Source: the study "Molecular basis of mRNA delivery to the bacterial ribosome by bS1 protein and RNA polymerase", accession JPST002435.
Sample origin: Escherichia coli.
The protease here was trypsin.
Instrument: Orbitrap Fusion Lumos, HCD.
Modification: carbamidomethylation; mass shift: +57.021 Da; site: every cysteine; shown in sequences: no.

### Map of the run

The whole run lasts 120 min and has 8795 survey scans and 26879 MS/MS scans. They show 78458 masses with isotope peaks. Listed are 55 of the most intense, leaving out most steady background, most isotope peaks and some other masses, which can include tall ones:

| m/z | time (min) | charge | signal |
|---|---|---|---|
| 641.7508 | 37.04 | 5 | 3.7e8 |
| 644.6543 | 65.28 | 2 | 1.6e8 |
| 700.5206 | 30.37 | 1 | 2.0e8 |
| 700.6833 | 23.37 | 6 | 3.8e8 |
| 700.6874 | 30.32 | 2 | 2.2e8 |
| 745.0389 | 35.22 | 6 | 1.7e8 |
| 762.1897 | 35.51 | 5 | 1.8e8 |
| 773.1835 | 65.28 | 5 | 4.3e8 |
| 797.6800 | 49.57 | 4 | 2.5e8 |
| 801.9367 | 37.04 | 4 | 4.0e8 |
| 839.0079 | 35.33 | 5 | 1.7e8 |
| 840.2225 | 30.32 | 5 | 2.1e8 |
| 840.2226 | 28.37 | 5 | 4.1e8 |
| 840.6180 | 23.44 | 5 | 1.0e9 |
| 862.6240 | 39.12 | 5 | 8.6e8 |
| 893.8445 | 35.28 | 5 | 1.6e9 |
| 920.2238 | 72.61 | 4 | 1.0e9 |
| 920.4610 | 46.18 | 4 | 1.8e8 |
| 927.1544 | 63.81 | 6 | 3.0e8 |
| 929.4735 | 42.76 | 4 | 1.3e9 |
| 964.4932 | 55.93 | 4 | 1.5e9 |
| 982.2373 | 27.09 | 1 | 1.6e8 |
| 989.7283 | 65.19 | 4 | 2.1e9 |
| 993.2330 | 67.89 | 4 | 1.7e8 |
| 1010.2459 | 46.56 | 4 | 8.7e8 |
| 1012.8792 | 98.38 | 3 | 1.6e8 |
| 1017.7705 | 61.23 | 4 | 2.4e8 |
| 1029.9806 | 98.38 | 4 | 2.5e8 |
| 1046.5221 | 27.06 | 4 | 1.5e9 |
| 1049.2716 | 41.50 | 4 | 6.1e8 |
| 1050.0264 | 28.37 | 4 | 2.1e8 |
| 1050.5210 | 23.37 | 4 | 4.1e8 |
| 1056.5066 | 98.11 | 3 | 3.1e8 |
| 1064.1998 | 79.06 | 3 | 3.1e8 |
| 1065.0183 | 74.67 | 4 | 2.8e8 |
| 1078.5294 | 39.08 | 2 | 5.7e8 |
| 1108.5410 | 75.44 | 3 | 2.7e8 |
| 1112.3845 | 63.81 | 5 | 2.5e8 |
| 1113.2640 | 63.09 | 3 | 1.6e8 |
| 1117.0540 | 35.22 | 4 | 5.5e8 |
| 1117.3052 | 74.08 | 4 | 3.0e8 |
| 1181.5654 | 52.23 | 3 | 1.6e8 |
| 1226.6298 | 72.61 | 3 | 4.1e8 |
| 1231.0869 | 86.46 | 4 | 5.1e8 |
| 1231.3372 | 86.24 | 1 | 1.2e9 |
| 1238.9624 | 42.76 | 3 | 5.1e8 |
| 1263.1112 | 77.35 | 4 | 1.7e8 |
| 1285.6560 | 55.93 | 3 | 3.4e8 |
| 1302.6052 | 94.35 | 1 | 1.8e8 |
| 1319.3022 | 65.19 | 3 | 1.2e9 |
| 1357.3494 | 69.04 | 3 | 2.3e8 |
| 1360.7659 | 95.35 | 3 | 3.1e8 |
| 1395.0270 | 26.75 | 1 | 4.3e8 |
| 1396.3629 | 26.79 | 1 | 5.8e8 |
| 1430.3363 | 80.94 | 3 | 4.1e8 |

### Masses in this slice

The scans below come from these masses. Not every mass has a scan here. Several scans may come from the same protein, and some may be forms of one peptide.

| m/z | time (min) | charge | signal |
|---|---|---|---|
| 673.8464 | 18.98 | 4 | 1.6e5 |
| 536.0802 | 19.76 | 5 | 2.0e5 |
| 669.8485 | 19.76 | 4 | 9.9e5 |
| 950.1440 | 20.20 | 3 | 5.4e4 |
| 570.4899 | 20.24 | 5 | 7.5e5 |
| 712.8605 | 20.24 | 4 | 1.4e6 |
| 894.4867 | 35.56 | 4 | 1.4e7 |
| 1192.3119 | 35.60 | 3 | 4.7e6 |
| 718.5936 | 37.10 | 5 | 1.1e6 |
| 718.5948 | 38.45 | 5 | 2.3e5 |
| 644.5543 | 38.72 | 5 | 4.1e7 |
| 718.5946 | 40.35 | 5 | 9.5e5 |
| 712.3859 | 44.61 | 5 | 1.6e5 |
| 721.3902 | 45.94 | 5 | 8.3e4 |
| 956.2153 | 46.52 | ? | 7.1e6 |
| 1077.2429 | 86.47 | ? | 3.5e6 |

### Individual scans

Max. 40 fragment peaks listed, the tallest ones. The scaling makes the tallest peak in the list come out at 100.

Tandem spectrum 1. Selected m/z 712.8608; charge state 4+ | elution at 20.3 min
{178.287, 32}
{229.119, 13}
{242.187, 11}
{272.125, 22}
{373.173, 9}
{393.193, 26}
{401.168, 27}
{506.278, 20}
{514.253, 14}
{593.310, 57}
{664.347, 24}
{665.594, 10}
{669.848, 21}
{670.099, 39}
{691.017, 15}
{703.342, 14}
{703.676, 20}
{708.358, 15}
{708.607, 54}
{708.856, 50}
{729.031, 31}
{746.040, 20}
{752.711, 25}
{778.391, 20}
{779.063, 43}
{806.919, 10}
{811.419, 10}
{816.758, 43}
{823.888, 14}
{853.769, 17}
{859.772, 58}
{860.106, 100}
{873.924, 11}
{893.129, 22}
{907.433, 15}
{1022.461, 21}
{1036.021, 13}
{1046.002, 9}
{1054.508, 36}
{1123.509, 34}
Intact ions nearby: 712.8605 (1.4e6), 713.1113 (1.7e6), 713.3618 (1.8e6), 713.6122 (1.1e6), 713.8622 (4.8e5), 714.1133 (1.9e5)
Possible sequences:
  GDVEIVKPQHVICHLTDENASISMR - 99%
What each peak is: {"229.119": "int(VE)", "272.125": "b3", "373.173": "a4", "393.193": "y3", "401.168": "b4", "506.278": "y4", "514.253": "b5", "593.310": "y5", "664.347": "y6", "669.848": "y23(4+)", "670.099": "y23(4+) M+1", "691.017": "b18(3+)", "703.342": "y18(3+)", "703.676": "y18(3+) M+1", "708.358": "precursor-H2O(4+)", "708.607": "precursor-NH3(4+)", "708.856": "precursor-NH3(4+) M+1", "729.031": "b19(3+)", "746.040": "y19(3+)", "752.711": "b20(3+)", "778.391": "y7", "779.063": "y20(3+)", "806.919": "b14(2+)", "816.758": "y21(3+)", "823.888": "y14(2+)", "859.772": "y22(3+)", "860.106": "y22(3+) M+1", "907.433": "y8", "1022.461": "y9", "1036.021": "b18(2+)", "1046.002": "y18-NH3(2+)", "1054.508": "y18(2+)", "1123.509": "y10"}

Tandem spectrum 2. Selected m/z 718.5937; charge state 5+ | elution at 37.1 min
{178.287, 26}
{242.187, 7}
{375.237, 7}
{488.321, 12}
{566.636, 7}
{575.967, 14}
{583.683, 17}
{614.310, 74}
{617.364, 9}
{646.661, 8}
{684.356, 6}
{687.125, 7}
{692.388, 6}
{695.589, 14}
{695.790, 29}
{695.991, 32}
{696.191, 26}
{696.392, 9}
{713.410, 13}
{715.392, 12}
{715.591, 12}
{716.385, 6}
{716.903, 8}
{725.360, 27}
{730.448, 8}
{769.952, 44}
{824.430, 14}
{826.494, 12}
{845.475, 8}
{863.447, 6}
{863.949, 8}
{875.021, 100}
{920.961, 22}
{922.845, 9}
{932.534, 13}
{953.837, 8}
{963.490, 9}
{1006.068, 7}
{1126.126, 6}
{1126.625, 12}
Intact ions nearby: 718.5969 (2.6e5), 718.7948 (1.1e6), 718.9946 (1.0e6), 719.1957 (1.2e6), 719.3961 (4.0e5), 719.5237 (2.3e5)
Possible sequences:
  DVRQPEVKEEKPE[Methyl]FDPILLRPVDDLELTVR - 35%
What each peak is: {"375.237": "y3", "488.321": "y4", "575.967": "b14(3+)", "583.683": "y15(3+)", "614.310": "b15(3+)", "617.364": "y5", "646.661": "b16(3+)", "684.356": "b17(3+)", "695.589": "y29(5+)", "695.790": "y29(5+) M+1", "695.991": "y29(5+) M+2", "696.191": "y29(5+) M+3", "713.410": "y12(2+)", "725.360": "b6", "730.448": "y6", "769.952": "y13(2+)", "824.430": "b7", "826.494": "y14(2+)", "845.475": "y7", "863.447": "b14(2+)", "863.949": "b14(2+) M+1", "875.021": "y15(2+)", "920.961": "b15(2+)", "932.534": "y16(2+)", "953.837": "b24(3+)", "1006.068": "y17(2+)", "1126.126": "y19(2+)", "1126.625": "y19(2+) M+1"}

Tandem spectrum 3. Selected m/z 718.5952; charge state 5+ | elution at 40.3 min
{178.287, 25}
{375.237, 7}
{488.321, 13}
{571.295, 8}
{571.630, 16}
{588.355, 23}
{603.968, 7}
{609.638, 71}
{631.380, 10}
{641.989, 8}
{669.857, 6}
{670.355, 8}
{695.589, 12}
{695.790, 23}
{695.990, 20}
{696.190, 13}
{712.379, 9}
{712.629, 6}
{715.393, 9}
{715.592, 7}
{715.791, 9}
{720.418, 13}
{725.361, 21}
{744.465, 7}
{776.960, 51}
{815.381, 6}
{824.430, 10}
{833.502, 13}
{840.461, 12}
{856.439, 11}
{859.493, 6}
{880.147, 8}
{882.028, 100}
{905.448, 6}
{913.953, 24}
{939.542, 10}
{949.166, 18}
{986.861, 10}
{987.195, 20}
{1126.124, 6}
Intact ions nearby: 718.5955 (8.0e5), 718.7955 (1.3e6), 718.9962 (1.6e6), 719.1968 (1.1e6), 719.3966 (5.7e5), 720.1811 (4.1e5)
Possible sequences:
  DVRQPEVKEEKPEFDPILLRPVDDLE[Methyl]LTVR - 40%
What each peak is: {"375.237": "y3", "488.321": "y4", "571.295": "b14(3+)", "588.355": "y15(3+)", "609.638": "b15(3+)", "631.380": "y5", "641.989": "b16(3+)", "669.857": "b11(2+)", "670.355": "b11(2+) M+1", "695.589": "y29(5+)", "695.790": "y29(5+) M+1", "695.990": "y29(5+) M+2", "696.190": "y29(5+) M+3", "720.418": "y12(2+)", "725.361": "b6", "744.465": "y6", "776.960": "y13(2+)", "824.430": "b7", "833.502": "y14(2+)", "856.439": "b14(2+)", "859.493": "y7", "882.028": "y15(2+)", "905.448": "b15-NH3(2+)", "913.953": "b15(2+)", "939.542": "y16(2+)", "949.166": "b24(3+)", "986.861": "b25(3+)", "987.195": "b25(3+) M+1", "1126.124": "y19(2+)"}

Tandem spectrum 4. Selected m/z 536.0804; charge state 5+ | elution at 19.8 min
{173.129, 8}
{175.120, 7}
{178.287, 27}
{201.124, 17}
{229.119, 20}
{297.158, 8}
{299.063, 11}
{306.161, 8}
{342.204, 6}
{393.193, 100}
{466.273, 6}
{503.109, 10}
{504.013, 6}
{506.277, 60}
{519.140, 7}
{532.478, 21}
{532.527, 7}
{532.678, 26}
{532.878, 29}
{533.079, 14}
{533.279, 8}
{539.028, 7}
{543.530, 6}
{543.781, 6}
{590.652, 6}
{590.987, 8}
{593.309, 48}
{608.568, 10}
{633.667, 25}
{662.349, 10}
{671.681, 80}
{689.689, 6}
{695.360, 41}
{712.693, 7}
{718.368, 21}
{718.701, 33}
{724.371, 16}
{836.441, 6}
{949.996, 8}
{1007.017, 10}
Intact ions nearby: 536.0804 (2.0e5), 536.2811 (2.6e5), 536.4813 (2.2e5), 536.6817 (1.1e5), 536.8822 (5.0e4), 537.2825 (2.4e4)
Relative to scan 1, the neutral mass is about 172.05 Da lighter. Shared peaks include scan 1's y3, y4 and y5. Shifted by that mass, divided by the ion's charge: scan 1's b4 to 229.119 (b2 here), b5 to 342.204 (b3 here), b18(2+) to 949.996 (b16(2+) here), b18(3+) to 633.667 (b16(3+) here), b19(3+) to 671.681 (b17(3+) here).
Possible sequences:
  VEIVKPQHVICHLTDENASISMR - 99%
What each peak is: {"175.120": "y1", "201.124": "a2", "229.119": "b2", "297.158": "y5(2+)", "306.161": "y2", "342.204": "b3", "393.193": "y3", "466.273": "b8(2+)", "506.277": "y4", "532.478": "precursor-H2O(5+)", "532.678": "precursor-NH3(5+)", "532.878": "precursor-NH3(5+) M+1", "533.079": "precursor-NH3(5+) M+2", "533.279": "precursor-NH3(5+) M+3", "590.652": "b15(3+)", "590.987": "b15(3+) M+1", "593.309": "y5", "633.667": "b16(3+)", "671.681": "b17(3+)", "695.360": "b18(3+)", "724.371": "b19(3+)", "949.996": "b16(2+)", "1007.017": "b17(2+)"}

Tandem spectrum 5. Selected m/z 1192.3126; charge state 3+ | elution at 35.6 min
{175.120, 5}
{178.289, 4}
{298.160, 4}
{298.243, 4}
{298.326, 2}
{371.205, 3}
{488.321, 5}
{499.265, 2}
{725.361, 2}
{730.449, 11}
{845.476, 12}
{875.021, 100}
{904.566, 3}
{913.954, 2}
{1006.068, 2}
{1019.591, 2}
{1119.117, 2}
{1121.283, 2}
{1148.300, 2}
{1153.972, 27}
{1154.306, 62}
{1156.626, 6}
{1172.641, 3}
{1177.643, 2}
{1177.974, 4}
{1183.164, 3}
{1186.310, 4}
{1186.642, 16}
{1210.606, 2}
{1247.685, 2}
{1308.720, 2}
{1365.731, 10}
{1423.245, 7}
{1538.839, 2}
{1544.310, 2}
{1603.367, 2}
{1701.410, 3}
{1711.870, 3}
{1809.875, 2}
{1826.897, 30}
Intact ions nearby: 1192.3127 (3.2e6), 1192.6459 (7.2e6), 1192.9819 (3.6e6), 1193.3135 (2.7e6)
Possible sequences:
  DVRQPEVKEEKPEFDPILLRPVDDLELTVR - 90%
What each peak is: {"175.120": "y1", "371.205": "b3", "488.321": "y4", "499.265": "b4", "725.361": "b6", "730.449": "y6", "845.476": "y7", "875.021": "y15(2+)", "913.954": "b15(2+)", "1006.068": "y17(2+)", "1119.117": "y19(2+)", "1153.972": "y29(3+)", "1154.306": "y29(3+) M+1", "1156.626": "y10", "1183.164": "y20(2+)", "1186.310": "precursor-H2O(3+)", "1186.642": "precursor-NH3(3+)", "1210.606": "b10", "1247.685": "y21(2+)", "1365.731": "b23(2+)", "1423.245": "b24(2+)", "1538.839": "y26(2+)", "1544.310": "b26(2+)", "1711.870": "b14", "1809.875": "b15-NH3", "1826.897": "b15"}

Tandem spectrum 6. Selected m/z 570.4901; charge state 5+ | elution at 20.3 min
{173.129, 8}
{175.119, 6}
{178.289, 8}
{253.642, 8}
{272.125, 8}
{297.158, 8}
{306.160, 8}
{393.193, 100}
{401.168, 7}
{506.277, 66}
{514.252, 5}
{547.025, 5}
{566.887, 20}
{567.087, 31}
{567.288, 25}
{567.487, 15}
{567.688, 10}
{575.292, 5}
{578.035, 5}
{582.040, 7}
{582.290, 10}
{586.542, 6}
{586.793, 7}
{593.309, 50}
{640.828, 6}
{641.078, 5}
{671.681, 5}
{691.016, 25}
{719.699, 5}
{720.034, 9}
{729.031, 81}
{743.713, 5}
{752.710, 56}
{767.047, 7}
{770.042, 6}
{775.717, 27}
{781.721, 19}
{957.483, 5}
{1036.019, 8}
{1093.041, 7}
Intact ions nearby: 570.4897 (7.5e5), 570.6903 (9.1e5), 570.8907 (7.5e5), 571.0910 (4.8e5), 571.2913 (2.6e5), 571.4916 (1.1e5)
The same neutral mass as scan 1, in a different charge state and at about the same time. Shared peaks include scan 1's b5, b18(2+), b18(3+), b19(3+), b20(3+), y3, y4 and y5.
Possible sequences:
  GDVEIVKPQHVICHLTDENASISMR - 90%
What each peak is: {"175.119": "y1", "253.642": "y4(2+)", "272.125": "b3", "297.158": "y5(2+)", "306.160": "y2", "393.193": "y3", "401.168": "b4", "506.277": "y4", "514.252": "b5", "566.887": "precursor-H2O(5+)", "567.087": "precursor-NH3(5+)", "567.288": "precursor-NH3(5+) M+1", "567.487": "precursor-NH3(5+) M+2", "567.688": "precursor-NH3(5+) M+3", "593.309": "y5", "691.016": "b18(3+)", "729.031": "b19(3+)", "752.710": "b20(3+)", "781.721": "b21(3+)", "1036.019": "b18(2+)", "1093.041": "b19(2+)"}

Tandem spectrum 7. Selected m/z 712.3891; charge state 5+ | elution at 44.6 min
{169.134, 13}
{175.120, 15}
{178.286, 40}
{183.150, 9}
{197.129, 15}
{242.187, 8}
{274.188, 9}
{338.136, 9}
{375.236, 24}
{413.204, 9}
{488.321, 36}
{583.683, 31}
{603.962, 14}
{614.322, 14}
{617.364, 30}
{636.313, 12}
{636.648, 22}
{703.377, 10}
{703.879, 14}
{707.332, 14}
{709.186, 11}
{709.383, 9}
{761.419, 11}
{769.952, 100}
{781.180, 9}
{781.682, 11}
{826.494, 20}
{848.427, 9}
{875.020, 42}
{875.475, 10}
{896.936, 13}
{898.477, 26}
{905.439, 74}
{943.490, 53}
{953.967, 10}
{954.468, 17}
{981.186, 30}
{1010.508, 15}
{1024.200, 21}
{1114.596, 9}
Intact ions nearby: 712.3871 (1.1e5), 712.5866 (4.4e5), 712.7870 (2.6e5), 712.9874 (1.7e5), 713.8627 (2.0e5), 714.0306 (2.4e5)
Possible sequences:
  DVRQ[Ammonia-loss]PEVKEEKPEFDPILLRPVDDLELTVR - 30%
What each peak is: {"169.134": "int(PV-CO)", "175.120": "y1", "197.129": "int(PV)", "274.188": "y2", "338.136": "int(Q[Ammonia-loss]PE)", "375.236": "y3", "488.321": "y4", "583.683": "y15(3+)", "603.962": "b15(3+)", "617.364": "y5", "636.313": "b16(3+)", "636.648": "b16(3+) M+1", "769.952": "y13(2+)", "826.494": "y14(2+)", "875.020": "y15(2+)", "905.439": "b15(2+)", "943.490": "b24(3+)", "953.967": "b16(2+)", "954.468": "b16(2+) M+1", "981.186": "b25(3+)", "1010.508": "b17(2+)", "1024.200": "b26(3+)", "1114.596": "b19-H2O(2+)"}

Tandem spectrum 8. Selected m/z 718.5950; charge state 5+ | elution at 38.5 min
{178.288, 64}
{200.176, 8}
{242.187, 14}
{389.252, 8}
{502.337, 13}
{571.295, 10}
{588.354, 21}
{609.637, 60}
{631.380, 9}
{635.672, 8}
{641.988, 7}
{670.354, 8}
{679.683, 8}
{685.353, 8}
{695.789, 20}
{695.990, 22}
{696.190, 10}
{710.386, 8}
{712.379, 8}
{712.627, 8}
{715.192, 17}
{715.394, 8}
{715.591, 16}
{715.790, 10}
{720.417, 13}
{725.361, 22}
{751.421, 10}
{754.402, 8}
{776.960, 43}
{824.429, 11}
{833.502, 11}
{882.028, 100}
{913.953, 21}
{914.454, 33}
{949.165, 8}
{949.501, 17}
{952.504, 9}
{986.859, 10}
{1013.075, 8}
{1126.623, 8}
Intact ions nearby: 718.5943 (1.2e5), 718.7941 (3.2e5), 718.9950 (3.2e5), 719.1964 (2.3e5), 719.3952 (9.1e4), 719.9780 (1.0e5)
Possible sequences:
  DVRQPEVKEEKPEFDPILLRPVDDLELTVR[Methyl] - 35%
What each peak is: {"389.252": "y3", "502.337": "y4", "571.295": "b14(3+)", "588.354": "y15(3+)", "609.637": "b15(3+)", "631.380": "y5", "641.988": "b16(3+)", "679.683": "b17(3+)", "715.192": "precursor-NH3(5+)", "715.394": "precursor-NH3(5+) M+1", "715.591": "precursor-NH3(5+) M+2", "715.790": "precursor-NH3(5+) M+3", "720.417": "y12(2+)", "725.361": "b6", "776.960": "y13(2+)", "824.429": "b7", "833.502": "y14(2+)", "882.028": "y15(2+)", "913.953": "b15(2+)", "914.454": "b15(2+) M+1", "949.165": "b24(3+)", "949.501": "b24(3+) M+1", "986.859": "b25(3+)", "1013.075": "y17(2+)"}

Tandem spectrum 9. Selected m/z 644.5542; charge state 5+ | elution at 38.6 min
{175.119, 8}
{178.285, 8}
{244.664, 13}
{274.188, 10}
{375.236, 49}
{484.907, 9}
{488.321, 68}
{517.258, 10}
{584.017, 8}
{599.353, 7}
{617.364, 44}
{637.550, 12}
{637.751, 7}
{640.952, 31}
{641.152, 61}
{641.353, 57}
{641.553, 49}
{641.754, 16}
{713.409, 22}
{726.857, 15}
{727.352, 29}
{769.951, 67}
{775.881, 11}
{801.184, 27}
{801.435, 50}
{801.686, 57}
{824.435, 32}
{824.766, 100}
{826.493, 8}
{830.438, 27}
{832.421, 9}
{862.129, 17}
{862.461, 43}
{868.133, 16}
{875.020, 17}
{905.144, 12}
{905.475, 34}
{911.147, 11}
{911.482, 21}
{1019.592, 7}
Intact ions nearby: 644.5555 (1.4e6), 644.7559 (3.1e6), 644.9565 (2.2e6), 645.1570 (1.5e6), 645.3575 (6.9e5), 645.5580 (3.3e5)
Possible sequences:
  QPE[Methyl]VKEEKPEFDPILLRPVDDLELTVR - 10%
  QPEVKE[Methyl]EKPEFDPILLRPVDDLELTVR - 10%
  QPEVKEE[Methyl]KPEFDPILLRPVDDLELTVR - 10%
  QPEVKEEKPE[Methyl]FDPILLRPVDDLELTVR - 10%
The doubt is over which residue is modified.
What each peak is for the leading candidate: {"175.119": "y1", "244.664": "y4(2+)", "274.188": "y2", "375.236": "y3", "488.321": "y4", "599.353": "y5-H2O", "617.364": "y5", "640.952": "precursor-H2O(5+)", "641.152": "precursor-NH3(5+)", "641.353": "precursor-NH3(5+) M+1", "641.553": "precursor-NH3(5+) M+2", "641.754": "precursor-NH3(5+) M+3", "713.409": "y12(2+)", "726.857": "b12-H2O(2+)", "727.352": "b12-NH3(2+)", "769.951": "y13(2+)", "775.881": "b13-NH3(2+)", "826.493": "y14(2+)", "830.438": "b21(3+)", "832.421": "b14-NH3(2+)", "868.133": "b22(3+)", "875.020": "y15(2+)", "911.147": "b23(3+)", "911.482": "b23(3+) M+1"}

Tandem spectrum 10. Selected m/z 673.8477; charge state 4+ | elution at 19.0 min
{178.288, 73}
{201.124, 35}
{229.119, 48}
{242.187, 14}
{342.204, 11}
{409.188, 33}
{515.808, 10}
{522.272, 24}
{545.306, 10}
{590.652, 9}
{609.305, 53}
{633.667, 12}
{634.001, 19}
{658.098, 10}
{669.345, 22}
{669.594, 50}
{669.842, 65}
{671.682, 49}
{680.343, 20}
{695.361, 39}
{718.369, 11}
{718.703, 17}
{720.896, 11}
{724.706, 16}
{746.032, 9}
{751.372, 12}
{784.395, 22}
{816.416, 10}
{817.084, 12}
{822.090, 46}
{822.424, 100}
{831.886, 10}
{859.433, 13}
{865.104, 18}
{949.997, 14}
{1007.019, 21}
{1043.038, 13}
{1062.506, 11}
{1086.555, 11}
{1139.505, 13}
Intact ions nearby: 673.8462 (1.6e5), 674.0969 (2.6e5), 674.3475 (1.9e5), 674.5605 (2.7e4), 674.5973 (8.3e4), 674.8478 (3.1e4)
Relative to scan 4, this peptide measures about 16.00 Da heavier. The peaks in common include that scan's b2, b3, b15(3+), b16(2+), b16(3+), b17(2+), b17(3+) and b18(3+). Shifted by that mass: that scan's y3 to 409.188, y4 to 522.272, y5 to 609.305.
Possible sequences:
  VEIVKPQHVICHLTDENASISM[Oxidation]R - 99%
What each peak is: {"201.124": "a2", "229.119": "b2", "342.204": "b3", "409.188": "y3", "515.808": "b9(2+)", "522.272": "y4", "545.306": "y5-CH4SO", "590.652": "b15(3+)", "609.305": "y5", "633.667": "b16(3+)", "634.001": "b16(3+) M+1", "669.345": "precursor-H2O(4+)", "669.594": "precursor-NH3(4+)", "669.842": "precursor-NH3(4+) M+1", "671.682": "b17(3+)", "680.343": "y6", "695.361": "b18(3+)", "720.896": "b12(2+)", "751.372": "y19(3+)", "784.395": "y20(3+)", "822.090": "y21(3+)", "822.424": "y21(3+) M+1", "831.886": "y14(2+)", "859.433": "y8-CH4SO", "865.104": "y22(3+)", "949.997": "b16(2+)", "1007.019": "b17(2+)", "1062.506": "y18(2+)", "1139.505": "y10"}

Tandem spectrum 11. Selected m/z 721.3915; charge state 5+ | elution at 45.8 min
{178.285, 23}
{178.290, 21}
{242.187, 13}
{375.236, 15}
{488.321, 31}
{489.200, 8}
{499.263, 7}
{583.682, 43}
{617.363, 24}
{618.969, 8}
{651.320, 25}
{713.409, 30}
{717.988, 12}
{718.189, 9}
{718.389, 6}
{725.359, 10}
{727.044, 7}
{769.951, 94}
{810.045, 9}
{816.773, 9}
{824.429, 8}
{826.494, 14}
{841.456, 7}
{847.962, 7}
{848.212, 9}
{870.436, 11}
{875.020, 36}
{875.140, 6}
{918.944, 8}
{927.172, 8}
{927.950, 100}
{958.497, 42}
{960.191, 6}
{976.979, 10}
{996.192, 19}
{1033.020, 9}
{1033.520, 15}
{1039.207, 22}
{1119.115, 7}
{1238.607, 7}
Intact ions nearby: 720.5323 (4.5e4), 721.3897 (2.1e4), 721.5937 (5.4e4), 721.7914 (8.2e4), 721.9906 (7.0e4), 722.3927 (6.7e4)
Against scan 5, the neutral mass is about 28.01 Da heavier. Shared peaks include that scan's b4, b6, y4, y15(2+) and y19(2+). Moved by the same mass, divided by the ion's charge: scan 5's b10 to 1238.607, b15(2+) to 927.950.
Possible sequences:
  DVRQPEVK[Formyl]EEKPEFDPILLRPVDDLELTVR - 80%
What each peak is: {"375.236": "y3", "488.321": "y4", "489.200": "int(PEFD)", "499.263": "b4", "583.682": "y15(3+)", "617.363": "y5", "618.969": "b15(3+)", "651.320": "b16(3+)", "713.409": "y12(2+)", "717.988": "precursor-NH3(5+)", "718.189": "precursor-NH3(5+) M+1", "718.389": "precursor-NH3(5+) M+2", "725.359": "b6", "769.951": "y13(2+)", "824.429": "b7", "826.494": "y14(2+)", "870.436": "b14(2+)", "875.020": "y15(2+)", "875.140": "y22(3+)", "918.944": "b15-H2O(2+)", "927.172": "y23(3+)", "927.950": "b15(2+)", "958.497": "b24(3+)", "960.191": "y24(3+)", "996.192": "b25(3+)", "1033.020": "b17(2+)", "1033.520": "b17(2+) M+1", "1039.207": "b26(3+)", "1119.115": "y19(2+)", "1238.607": "b10"}

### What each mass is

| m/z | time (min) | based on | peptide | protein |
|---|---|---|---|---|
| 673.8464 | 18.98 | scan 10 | VEIVKPQHVICHLTDENASISM[Oxidation]R | rpoA |
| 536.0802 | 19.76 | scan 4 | VEIVKPQHVICHLTDENASISMR | rpoA |
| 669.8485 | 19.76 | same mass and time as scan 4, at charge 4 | VEIVKPQHVICHLTDENASISMR | rpoA |
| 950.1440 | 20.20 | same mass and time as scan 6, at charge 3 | GDVEIVKPQHVICHLTDENASISMR | rpoA |
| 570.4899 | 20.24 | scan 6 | GDVEIVKPQHVICHLTDENASISMR | rpoA |
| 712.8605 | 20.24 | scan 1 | GDVEIVKPQHVICHLTDENASISMR | rpoA |
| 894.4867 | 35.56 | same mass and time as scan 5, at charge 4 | DVRQPEVKEEKPEFDPILLRPVDDLELTVR | rpoA |
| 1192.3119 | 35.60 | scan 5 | DVRQPEVKEEKPEFDPILLRPVDDLELTVR | rpoA |
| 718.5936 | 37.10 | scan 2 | DVRQPEVKEEKPE[Methyl]FDPILLRPVDDLELTVR (only a guess) | rpoA, if the peptide is right |
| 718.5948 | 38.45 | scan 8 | DVRQPEVKEEKPEFDPILLRPVDDLELTVR[Methyl] (only a guess) | rpoA, if the peptide is right |
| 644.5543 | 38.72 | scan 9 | QPE[Methyl]VKEEKPEFDPILLRPVDDLELTVR (only a guess) | rpoA, if the peptide is right |
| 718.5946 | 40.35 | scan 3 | DVRQPEVKEEKPEFDPILLRPVDDLE[Methyl]LTVR (only a guess) | rpoA, if the peptide is right |
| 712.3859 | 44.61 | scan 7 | DVRQ[Ammonia-loss]PEVKEEKPEFDPILLRPVDDLELTVR (only a guess) | rpoA, if the peptide is right |
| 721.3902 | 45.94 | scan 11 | DVRQPEVK[Formyl]EEKPEFDPILLRPVDDLELTVR (uncertain) | rpoA, if the peptide is right |
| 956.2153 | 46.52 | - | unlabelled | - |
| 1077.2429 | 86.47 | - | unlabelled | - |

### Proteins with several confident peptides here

- Scans 1, 4, 5, 6 and 10: 3 peptides of DNA-directed RNA polymerase subunit alpha (rpoA, P0A7Z6). These scans cover residues 119-143 and 236-265 of its 329 residues. Scans 2, 3, 7, 8, 9 and 11 may belong here too.